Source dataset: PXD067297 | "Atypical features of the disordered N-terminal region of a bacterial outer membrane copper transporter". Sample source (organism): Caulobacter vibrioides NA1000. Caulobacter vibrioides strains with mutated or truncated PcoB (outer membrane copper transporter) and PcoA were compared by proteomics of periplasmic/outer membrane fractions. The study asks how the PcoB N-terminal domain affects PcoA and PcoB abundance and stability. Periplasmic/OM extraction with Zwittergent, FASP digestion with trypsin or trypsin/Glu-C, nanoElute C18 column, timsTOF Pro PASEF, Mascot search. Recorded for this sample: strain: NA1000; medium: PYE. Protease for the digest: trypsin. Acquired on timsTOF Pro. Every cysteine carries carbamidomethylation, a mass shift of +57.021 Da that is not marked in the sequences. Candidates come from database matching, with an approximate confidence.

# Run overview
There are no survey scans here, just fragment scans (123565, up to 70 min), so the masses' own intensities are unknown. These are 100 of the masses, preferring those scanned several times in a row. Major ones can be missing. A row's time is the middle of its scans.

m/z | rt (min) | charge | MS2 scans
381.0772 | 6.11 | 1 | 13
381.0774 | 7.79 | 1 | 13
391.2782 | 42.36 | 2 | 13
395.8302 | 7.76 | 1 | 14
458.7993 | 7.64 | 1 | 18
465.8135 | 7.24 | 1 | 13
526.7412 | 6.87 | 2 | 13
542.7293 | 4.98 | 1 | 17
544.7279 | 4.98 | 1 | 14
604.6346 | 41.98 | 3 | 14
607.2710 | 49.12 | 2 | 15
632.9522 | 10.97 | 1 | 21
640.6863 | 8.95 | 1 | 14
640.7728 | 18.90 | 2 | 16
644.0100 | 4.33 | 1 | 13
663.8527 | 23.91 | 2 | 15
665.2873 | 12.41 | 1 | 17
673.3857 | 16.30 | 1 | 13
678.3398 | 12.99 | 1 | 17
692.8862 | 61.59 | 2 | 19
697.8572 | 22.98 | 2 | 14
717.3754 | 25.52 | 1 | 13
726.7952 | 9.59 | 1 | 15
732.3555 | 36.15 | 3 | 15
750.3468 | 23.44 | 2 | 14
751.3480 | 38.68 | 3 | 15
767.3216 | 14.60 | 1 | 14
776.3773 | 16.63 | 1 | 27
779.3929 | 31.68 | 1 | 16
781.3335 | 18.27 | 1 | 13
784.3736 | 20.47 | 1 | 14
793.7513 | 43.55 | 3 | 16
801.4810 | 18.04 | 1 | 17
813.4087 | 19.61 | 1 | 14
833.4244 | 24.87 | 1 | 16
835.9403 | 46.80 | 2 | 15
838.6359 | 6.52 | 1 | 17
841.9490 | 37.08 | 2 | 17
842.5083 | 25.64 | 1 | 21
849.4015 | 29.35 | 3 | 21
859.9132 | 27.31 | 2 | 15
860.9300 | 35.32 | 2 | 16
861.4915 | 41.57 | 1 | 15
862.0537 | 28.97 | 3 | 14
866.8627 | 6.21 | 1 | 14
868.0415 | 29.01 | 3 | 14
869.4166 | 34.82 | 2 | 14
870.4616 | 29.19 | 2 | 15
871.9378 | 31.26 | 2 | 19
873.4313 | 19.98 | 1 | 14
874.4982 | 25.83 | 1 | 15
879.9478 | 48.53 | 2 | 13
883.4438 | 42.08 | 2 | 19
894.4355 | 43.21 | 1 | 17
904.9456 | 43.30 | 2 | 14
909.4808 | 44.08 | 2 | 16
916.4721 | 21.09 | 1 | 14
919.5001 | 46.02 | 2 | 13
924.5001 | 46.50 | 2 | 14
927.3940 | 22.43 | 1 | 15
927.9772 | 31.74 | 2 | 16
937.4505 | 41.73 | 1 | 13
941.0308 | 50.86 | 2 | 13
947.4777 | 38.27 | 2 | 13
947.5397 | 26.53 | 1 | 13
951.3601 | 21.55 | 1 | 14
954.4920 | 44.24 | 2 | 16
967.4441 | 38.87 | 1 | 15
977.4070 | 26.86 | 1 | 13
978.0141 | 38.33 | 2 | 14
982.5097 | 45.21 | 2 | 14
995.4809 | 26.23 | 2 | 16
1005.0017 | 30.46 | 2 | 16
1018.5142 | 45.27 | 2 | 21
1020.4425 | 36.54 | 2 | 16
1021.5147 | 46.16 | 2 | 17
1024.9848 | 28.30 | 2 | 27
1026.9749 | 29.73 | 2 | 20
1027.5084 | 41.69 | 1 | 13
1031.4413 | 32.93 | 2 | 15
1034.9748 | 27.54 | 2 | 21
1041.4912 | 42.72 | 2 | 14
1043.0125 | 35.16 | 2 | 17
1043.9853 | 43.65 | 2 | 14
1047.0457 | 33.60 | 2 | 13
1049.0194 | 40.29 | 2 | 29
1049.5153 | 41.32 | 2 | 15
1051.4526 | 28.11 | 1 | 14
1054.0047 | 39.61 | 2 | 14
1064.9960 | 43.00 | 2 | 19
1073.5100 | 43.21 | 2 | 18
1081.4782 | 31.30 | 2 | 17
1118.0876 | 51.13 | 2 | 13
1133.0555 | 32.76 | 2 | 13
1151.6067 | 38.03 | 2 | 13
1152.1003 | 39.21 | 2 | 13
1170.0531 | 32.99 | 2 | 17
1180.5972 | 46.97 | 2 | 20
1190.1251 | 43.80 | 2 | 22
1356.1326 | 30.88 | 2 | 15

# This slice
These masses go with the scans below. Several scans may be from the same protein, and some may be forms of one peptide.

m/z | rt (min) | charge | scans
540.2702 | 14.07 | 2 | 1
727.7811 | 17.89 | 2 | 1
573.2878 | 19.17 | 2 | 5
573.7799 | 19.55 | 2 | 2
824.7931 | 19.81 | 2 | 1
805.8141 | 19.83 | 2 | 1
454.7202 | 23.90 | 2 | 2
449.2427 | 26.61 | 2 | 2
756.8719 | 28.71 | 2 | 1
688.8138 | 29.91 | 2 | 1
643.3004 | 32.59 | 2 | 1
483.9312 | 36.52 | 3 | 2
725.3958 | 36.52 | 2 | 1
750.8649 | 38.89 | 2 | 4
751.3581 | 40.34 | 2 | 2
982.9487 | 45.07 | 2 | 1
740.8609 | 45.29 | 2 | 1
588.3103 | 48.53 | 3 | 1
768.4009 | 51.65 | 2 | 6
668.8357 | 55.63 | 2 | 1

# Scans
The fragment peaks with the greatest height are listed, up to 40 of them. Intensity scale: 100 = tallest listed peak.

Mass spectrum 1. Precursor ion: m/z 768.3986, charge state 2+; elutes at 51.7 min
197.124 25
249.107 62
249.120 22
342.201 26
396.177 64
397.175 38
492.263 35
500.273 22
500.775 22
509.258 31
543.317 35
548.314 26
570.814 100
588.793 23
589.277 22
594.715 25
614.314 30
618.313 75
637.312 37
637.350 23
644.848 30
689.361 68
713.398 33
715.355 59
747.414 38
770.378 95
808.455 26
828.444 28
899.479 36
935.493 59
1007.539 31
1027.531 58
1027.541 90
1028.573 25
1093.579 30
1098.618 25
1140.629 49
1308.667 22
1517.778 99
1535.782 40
Assignments: 249.107 [y2]; 396.177 [y3]; 509.258 [y4]; 570.814 [b11^2]; 614.314 [b6]; 637.312 [y5]; 715.355 [b7]; 828.444 [b8]; 899.479 [b9]; 1027.541 [b10]; 1140.629 [b11]; 1535.782 [precursor]
Sequence: AKLDDATLAQLFTE (confidence 99%)

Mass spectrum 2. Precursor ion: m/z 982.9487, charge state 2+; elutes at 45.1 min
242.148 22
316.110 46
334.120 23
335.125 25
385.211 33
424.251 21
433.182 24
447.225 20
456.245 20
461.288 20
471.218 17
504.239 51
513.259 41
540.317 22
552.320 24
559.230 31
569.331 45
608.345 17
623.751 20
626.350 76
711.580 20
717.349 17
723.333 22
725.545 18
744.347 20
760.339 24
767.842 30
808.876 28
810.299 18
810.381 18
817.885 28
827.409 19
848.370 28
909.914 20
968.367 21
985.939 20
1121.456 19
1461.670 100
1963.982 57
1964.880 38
Assignments: 242.148 [b3]; 316.110 [y3-18]; 334.120 [y3]; 385.211 [int GLDV]; 504.239 [y5]; 569.331 [b6]; 608.345 [b7-18]; 626.350 [b7]; 1461.670 [b15]; 1964.880 [precursor]
Sequence: ALGLDVGPM[+15.9949]SGFDNAAVDAE (confidence 75%); none of these (confidence 25%)

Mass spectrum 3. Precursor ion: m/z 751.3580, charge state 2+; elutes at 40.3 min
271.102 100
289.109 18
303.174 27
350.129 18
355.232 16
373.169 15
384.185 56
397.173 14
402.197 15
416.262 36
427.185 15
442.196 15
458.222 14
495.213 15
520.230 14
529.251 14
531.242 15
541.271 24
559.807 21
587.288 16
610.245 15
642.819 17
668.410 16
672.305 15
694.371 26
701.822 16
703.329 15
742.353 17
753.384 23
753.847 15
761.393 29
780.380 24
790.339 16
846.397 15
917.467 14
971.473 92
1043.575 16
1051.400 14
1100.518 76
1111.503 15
Assignments: 271.102 [b3-18]; 289.109 [b3]; 303.174 [y3]; 384.185 [b4-18]; 402.197 [b4]; 416.262 [y4]; 531.242 [b5]; 694.371 [y6]; 742.353 [precursor-18^2]; 790.339 [b8-18]; 971.473 [y9]; 1100.518 [y10]
Sequence: NSSLQ[+0.9840]GGYFMIGAR (confidence 85%); none of these (confidence 15%)

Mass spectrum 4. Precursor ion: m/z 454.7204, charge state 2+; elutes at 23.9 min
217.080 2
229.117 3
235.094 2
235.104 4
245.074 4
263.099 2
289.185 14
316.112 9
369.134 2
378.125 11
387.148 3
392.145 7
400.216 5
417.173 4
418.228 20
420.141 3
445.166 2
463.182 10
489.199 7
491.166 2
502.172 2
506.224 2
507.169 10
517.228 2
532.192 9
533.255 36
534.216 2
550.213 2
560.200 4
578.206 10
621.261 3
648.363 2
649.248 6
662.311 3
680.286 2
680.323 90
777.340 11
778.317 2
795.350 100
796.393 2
Assignments: 217.080 [int DE-28]; 229.117 [b2]; 245.074 [int DE]; 263.099 [int DF]; 289.185 [y3]; 316.112 [int DEA]; 378.125 [int DFD]; 387.148 [int DEAA]; 392.145 [int FDE]; 400.216 [y4-18]; 418.228 [y4]; 463.182 [int FDEA]; 507.169 [int DFDE]; 533.255 [y5]; 662.311 [y6-18]; 680.323 [y6]; 777.340 [y7-18]; 778.317 [y7-17]; 795.350 [y7]
Sequence: LDFDEAAK (confidence 99%)

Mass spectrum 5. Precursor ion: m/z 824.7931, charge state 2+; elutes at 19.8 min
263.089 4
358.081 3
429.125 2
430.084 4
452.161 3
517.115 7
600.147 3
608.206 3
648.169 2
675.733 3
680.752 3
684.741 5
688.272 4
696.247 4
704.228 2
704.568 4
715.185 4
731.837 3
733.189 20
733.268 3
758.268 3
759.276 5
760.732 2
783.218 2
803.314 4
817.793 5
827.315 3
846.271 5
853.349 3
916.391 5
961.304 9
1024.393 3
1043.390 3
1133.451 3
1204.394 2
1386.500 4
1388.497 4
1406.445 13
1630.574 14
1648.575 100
Assignments: 263.089 [y2]; 430.084 [y3]; 517.115 [y4]; 688.272 [b6]; 715.185 [y6-18]; 733.189 [y6]; 803.314 [b7]; 846.271 [y7]; 916.391 [b8]; 961.304 [y8]; 1204.394 [y10]; 1386.500 [b12]; 1406.445 [y12]; 1648.575 [precursor]
Sequence: LESDNEDLSESEED plus a potassium ion in place of a proton (+37.956 Da), site not determined (confidence 90%)

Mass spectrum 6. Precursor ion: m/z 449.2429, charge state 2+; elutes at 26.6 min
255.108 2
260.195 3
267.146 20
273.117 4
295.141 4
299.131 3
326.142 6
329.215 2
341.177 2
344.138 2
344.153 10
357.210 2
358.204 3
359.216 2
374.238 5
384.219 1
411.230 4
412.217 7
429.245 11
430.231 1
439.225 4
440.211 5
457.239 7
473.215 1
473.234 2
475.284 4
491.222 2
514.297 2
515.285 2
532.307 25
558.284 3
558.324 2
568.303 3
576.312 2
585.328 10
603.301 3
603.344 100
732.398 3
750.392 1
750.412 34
Assignments: 255.108 [int GTN-18]; 260.195 [y2]; 267.146 [a2]; 273.117 [int GTN]; 295.141 [b2]; 344.153 [int AGTN]; 357.210 [y3-17]; 374.238 [y3]; 475.284 [y4]; 514.297 [y5-18]; 515.285 [y5-17]; 532.307 [y5]; 585.328 [y6-18]; 603.344 [y6]; 732.398 [y7-18]; 750.412 [y7]
Sequence: FFAGTNIK (confidence 99%)

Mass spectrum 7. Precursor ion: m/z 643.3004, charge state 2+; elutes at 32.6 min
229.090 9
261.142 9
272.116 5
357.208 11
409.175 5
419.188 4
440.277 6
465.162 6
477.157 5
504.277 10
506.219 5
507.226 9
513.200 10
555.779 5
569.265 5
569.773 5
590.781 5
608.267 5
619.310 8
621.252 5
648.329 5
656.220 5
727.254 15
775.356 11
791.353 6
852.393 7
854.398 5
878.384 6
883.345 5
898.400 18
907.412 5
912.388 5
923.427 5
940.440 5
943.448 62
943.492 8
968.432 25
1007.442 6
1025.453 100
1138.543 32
Assignments: 261.142 [y2]; 357.208 [b3]; 465.162 [int DDYA]; 504.277 [b4]; 506.219 [int KDFD]; 569.773 [b10^2]; 619.310 [b5]; 940.440 [a8]; 968.432 [b8]; 1007.442 [b9-18]; 1025.453 [b9]; 1138.543 [b10]
Sequence: LKDFDDYAGLE (confidence 99%)

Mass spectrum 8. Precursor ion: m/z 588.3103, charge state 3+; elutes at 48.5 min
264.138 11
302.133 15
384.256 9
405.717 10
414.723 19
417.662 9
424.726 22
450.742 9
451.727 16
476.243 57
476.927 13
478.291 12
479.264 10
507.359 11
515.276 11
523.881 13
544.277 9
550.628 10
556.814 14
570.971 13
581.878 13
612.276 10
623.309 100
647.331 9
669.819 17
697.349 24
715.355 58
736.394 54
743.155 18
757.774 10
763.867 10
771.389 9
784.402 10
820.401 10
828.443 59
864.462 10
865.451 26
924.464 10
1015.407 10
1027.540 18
Compared with scan 1, this peptide measures about 227.13 Da heavier. The peaks in common include that scan's b7, b8 and b10. Moved by the same mass: that scan's y2 to 476.243 (y4 here), y3 to 623.309 (y5 here), y4 to 736.394 (y6 here).
Assignments: 302.133 [int TEA]; 405.717 [b8-18^2]; 414.723 [b8^2]; 476.243 [y4]; 623.309 [y5]; 697.349 [b7-18]; 715.355 [b7]; 736.394 [y6]; 828.443 [b8]; 864.462 [y7]; 1027.540 [b10]
Sequence: AKLDDATLAQLFTEAR (confidence 90%)

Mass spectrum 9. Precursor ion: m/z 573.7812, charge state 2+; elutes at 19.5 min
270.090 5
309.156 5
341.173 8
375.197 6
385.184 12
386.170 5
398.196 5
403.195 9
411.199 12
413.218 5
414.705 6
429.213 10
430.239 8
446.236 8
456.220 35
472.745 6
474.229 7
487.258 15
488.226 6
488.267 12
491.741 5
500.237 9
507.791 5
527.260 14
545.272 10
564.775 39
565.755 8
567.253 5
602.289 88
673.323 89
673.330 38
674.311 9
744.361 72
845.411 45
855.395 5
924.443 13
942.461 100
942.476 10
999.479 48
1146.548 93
Assignments: 385.184 [b4-18]; 403.195 [b4]; 413.218 [y4-17]; 430.239 [y4]; 446.236 [a5]; 456.220 [b5-18]; 474.229 [b5]; 487.258 [y5]; 491.741 [y11-17^2]; 500.237 [y11^2]; 527.260 [b6-18]; 545.272 [b6]; 564.775 [precursor-18^2]; 602.289 [y6]; 673.330 [y7]; 744.361 [y8]; 845.411 [y9]; 924.443 [y10-18]; 942.461 [y10]; 999.479 [y11]; 1146.548 [precursor]
Sequence: FGPTAAN[+0.9840]GSPAR (confidence 99%)

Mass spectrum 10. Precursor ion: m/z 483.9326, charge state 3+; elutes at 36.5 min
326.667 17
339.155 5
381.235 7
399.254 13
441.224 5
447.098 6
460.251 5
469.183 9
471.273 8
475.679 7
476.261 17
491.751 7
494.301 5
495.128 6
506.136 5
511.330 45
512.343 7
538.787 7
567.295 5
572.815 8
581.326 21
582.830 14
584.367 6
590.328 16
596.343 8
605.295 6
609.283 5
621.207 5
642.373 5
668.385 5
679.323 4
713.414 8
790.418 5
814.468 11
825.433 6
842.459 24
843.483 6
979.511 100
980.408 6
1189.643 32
Assignments: 469.183 [int MAEH]; 471.273 [y4]; 494.301 [b4-17]; 511.330 [b4]; 538.787 [b9^2]; 590.328 [y5-18]; 642.373 [b5]; 713.414 [b6]; 790.418 [y7-18]; 825.433 [b7-17]; 842.459 [b7]; 979.511 [b8]; 1189.643 [b10]
Sequence: RLQIMAEHPLLE (confidence 99%)

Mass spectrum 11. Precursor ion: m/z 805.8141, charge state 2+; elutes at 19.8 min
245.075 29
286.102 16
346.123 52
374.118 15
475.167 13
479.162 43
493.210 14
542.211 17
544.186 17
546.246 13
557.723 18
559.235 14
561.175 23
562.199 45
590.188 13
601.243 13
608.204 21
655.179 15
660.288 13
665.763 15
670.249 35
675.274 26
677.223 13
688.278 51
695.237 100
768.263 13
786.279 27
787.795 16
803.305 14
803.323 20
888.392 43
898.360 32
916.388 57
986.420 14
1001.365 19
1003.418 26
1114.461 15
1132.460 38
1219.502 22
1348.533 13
Against scan 5, this peptide measures about 37.96 Da lighter. Shared peaks include that scan's b6, b7 and b8. Shifted by that mass: scan 5's b12 to 1348.533, y4 to 479.162, y6 to 695.237.
Assignments: 245.075 [y2-18]; 346.123 [int ESE]; 374.118 [y3-18]; 475.167 [int ESEE]; 479.162 [y4]; 542.211 [b5-17]; 559.235 [b5]; 590.188 [y5-18]; 608.204 [y5]; 660.288 [a6]; 677.223 [y6-18]; 688.278 [b6]; 695.237 [y6]; 786.279 [b7-17]; 803.305 [b7]; 888.392 [a8]; 916.388 [b8]; 1003.418 [b9]; 1114.461 [b10-18]; 1132.460 [b10]; 1219.502 [b11]; 1348.533 [b12]
Sequence: LESDNEDLSESEED (confidence 99%)

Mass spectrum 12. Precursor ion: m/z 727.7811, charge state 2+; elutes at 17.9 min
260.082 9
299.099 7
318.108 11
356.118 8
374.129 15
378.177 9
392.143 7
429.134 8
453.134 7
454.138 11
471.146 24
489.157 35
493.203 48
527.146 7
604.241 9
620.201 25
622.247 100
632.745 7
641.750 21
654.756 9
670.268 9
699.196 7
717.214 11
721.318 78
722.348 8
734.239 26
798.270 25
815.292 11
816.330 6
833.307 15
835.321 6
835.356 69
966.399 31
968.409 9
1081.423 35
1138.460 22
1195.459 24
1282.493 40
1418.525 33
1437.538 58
Assignments: 299.099 [b4-18]; 356.118 [b5-18]; 374.129 [b5]; 378.177 [y3]; 471.146 [b6-18]; 489.157 [b6]; 493.203 [y4]; 604.241 [y5-18]; 620.201 [b7]; 622.247 [y5]; 632.745 [y12-18^2]; 641.750 [y12^2]; 670.268 [y13^2]; 717.214 [b8-17]; 721.318 [y6]; 734.239 [b8]; 815.292 [b9-18]; 833.307 [b9]; 835.356 [y7]; 966.399 [y8]; 1081.423 [y9]; 1138.460 [y10]; 1195.459 [y11]; 1282.493 [y12]
Sequence: DGSGGDMNVEDCAK (confidence 99%)

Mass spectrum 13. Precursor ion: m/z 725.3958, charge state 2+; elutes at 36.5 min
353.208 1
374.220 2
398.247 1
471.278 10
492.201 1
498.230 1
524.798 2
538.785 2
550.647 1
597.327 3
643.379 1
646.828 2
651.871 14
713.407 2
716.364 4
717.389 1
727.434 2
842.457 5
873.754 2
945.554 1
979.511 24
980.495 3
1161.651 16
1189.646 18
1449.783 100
Same neutral mass as scan 10, in a different charge state and at about the same time. Recurring here: scan 10's b6, b7, b8, b9^2, b10 and y4.
Assignments: 398.247 [b3]; 471.278 [y4]; 538.785 [b9^2]; 651.871 [b11^2]; 713.407 [b6]; 842.457 [b7]; 979.511 [b8]; 1161.651 [a10]; 1189.646 [b10]; 1449.783 [precursor]
Sequence: RLQIMAEHPLLE (confidence 99%)

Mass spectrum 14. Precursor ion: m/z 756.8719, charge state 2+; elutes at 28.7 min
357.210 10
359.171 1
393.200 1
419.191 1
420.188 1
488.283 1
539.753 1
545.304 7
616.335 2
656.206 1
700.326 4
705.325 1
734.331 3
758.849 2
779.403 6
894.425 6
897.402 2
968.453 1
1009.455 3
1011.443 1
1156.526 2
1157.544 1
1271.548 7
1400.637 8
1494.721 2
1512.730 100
Assignments: 357.210 [b3]; 488.283 [y4]; 545.304 [y5]; 616.335 [y6]; 700.326 [y12^2]; 734.331 [b6]; 779.403 [y7]; 894.425 [y8]; 897.402 [b7]; 1009.455 [y9]; 1156.526 [y10]; 1271.548 [y11]; 1512.730 [precursor]
Sequence: LKDFDDYAGLEAR (confidence 99%)

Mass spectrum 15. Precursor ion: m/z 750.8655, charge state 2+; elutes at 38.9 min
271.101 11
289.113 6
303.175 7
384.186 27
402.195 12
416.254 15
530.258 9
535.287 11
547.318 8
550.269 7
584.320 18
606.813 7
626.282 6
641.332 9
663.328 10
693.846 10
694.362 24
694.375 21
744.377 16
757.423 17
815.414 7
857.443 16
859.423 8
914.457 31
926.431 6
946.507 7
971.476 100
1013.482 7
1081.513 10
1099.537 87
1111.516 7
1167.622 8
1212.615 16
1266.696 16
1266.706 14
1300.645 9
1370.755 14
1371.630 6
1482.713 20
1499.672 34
Against scan 3, this peptide measures about 0.98 Da lighter. Shared peaks include that scan's b3, b4, y3, y4, y6 and y9. Moved by the same mass: scan 3's b5 to 530.258, y10 to 1099.537.
Assignments: 271.101 [b3-18]; 289.113 [b3]; 303.175 [y3]; 384.186 [b4-18]; 402.195 [b4]; 416.254 [y4]; 530.258 [b5]; 550.269 [y10^2]; 606.813 [y11^2]; 626.282 [b7-18]; 641.332 [y12-18^2]; 693.846 [y13^2]; 694.375 [y6]; 857.443 [y7]; 914.457 [y8]; 971.476 [y9]; 1099.537 [y10]; 1212.615 [y11]
Sequence: NSSLQGGYFMIGAR (confidence 99%)

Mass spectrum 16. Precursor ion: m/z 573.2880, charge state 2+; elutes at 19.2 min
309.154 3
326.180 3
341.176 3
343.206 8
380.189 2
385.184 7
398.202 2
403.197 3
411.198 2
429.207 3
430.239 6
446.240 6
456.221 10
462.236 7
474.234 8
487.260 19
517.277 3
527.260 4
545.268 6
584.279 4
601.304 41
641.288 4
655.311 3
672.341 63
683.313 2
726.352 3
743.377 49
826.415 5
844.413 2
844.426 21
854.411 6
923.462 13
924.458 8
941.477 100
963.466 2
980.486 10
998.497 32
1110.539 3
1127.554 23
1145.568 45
Against scan 9, the neutral mass is about 0.99 Da lighter. Shared peaks include scan 9's b4, b5, b6, y4 and y5. Moved by the same mass: that scan's y6 to 601.304, y7 to 672.341, y8 to 743.377, y9 to 844.426, y10 to 941.477.
Assignments: 326.180 [y3-17]; 343.206 [y3]; 385.184 [b4-18]; 403.197 [b4]; 430.239 [y4]; 446.240 [a5]; 456.221 [b5-18]; 462.236 [y10-18^2]; 474.234 [b5]; 487.260 [y5]; 517.277 [a6]; 527.260 [b6-18]; 545.268 [b6]; 584.279 [y6-17]; 601.304 [y6]; 655.311 [y7-17]; 672.341 [y7]; 726.352 [y8-17]; 743.377 [y8]; 826.415 [y9-18]; 844.426 [y9]; 923.462 [y10-18]; 924.458 [y10-17]; 941.477 [y10]; 980.486 [y11-18]; 998.497 [y11]; 1145.568 [precursor]
Sequence: FGPTAANGSPAR (confidence 99%)

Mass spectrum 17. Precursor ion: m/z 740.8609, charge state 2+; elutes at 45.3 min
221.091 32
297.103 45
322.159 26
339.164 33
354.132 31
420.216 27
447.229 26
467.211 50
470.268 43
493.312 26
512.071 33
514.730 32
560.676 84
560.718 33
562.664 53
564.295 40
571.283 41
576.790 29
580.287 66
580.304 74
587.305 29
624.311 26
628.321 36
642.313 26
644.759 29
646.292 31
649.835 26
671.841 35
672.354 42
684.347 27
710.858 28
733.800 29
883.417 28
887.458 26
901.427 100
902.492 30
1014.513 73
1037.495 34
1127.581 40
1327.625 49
Assignments: 297.103 [y2]; 354.132 [y3]; 467.211 [y4]; 580.304 [y5]; 883.417 [b8-18]; 901.427 [b8]; 1014.513 [b9]; 1037.495 [y9]; 1127.581 [b10]
Sequence: IMQAPCTVIIGYD (confidence 90%)

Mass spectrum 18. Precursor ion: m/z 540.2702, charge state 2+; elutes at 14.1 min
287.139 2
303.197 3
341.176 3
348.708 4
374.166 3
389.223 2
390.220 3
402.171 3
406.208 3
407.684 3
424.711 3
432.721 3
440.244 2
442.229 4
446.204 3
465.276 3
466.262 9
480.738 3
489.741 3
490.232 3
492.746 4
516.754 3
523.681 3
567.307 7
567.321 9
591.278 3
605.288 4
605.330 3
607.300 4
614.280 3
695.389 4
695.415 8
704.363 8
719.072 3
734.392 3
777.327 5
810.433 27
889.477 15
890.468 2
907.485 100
Assignments: 442.229 [int PDKT]; 466.262 [y4]; 567.307 [y5]; 605.288 [int PDKTY]; 614.280 [b6]; 695.415 [y6]; 704.363 [int PDKTYV]; 777.327 [b7]; 810.433 [y7]; 889.477 [y8-18]; 890.468 [y8-17]; 907.485 [y8]
Sequence: GDPDKTYVGK (confidence 99%)

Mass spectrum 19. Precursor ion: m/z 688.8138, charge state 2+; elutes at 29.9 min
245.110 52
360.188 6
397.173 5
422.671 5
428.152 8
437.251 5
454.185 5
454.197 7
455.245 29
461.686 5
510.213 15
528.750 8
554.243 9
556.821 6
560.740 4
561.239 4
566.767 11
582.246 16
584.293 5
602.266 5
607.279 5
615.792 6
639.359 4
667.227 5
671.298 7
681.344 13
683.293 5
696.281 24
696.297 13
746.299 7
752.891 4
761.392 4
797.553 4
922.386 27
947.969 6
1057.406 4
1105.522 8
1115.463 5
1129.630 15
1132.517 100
Assignments: 245.110 [y2]; 397.173 [b7^2]; 455.245 [y4]; 461.686 [b8^2]; 510.213 [b9^2]; 554.243 [a5]; 566.767 [b10^2]; 582.246 [b5]; 584.293 [y5]; 681.344 [y6]; 696.281 [b6]; 922.386 [b8]; 1132.517 [b10]
Sequence: SHNGWNPEPLPE (confidence 99%)

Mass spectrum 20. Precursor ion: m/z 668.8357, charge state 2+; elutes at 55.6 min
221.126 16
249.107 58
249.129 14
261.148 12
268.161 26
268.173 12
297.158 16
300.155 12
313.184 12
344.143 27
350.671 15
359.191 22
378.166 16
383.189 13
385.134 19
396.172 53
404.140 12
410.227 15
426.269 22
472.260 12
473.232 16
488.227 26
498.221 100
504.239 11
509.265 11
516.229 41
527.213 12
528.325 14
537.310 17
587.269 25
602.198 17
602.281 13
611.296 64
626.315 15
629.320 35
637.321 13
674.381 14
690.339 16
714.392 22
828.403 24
Against scan 1, the neutral mass is about 199.13 Da lighter. Recurring here: that scan's y2, y3, y4 and y5. Shifted by that mass: that scan's b7 to 516.229 (b5 here), b8 to 629.320 (b6 here), b10 to 828.403 (b8 here).
Assignments: 249.107 [y2]; 313.184 [int LAQ]; 344.143 [b3]; 378.166 [y3-18]; 396.172 [y3]; 426.269 [int LAQL]; 498.221 [b5-18]; 509.265 [y4]; 516.229 [b5]; 611.296 [b6-18]; 629.320 [b6]; 637.321 [y5]; 690.339 [y6-18]; 828.403 [b8]
Sequence: LDDATLAQLFTE (confidence 99%)

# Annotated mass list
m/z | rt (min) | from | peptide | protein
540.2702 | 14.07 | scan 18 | GDPDKTYVGK | Multidrug resistance efflux pump (A0A0H3CA08)
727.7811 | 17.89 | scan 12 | DGSGGDMNVEDCAK | rimP
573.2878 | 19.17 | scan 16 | FGPTAANGSPAR | CCNA_00059
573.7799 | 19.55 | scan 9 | FGPTAAN[+0.9840]GSPAR | CCNA_00059
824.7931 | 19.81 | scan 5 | LESDNEDLSESEED + a potassium ion in place of a proton (+37.956 Da) (site open) | rimP
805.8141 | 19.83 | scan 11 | LESDNEDLSESEED | rimP
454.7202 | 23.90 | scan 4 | LDFDEAAK | CCNA_00059
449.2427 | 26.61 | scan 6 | FFAGTNIK | CCNA_00059
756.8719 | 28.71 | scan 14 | LKDFDDYAGLEAR | rimP
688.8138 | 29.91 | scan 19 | SHNGWNPEPLPE | CCNA_00059
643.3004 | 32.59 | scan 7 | LKDFDDYAGLE | rimP
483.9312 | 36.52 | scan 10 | RLQIMAEHPLLE | rimP
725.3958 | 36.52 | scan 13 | RLQIMAEHPLLE | rimP
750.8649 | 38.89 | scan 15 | NSSLQGGYFMIGAR | CCNA_00059
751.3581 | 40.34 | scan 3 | NSSLQ[+0.9840]GGYFMIGAR | CCNA_00059
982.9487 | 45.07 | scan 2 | ALGLDVGPM[+15.9949]SGFDNAAVDAE (uncertain) | CCNA_00059, if the peptide is right
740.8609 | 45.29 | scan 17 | IMQAPCTVIIGYD | CCNA_00059
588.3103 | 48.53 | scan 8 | AKLDDATLAQLFTEAR | CCNA_00059
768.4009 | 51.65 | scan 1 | AKLDDATLAQLFTE | CCNA_00059
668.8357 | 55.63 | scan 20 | LDDATLAQLFTE | CCNA_00059

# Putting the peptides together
- Scans 1, 3, 4, 6, 8, 9, 15, 16, 17, 19 and 20: 9 peptides of Putative NADH dehydrogenase/NAD(P)H nitroreductase CCNA_00059 (CCNA_00059, B8GXF0). These scans cover residues 2-29, 41-52, 77-89, 123-136, 157-164 and 186-193 of its 195 residues. Scan 2 may belong here too.
- Scans 5, 7, 10, 11, 12, 13 and 14: 5 peptides of Ribosome maturation factor RimP (rimP, B8GX01). These scans cover residues 39-64, 99-111 and 178-191 of its 191 residues.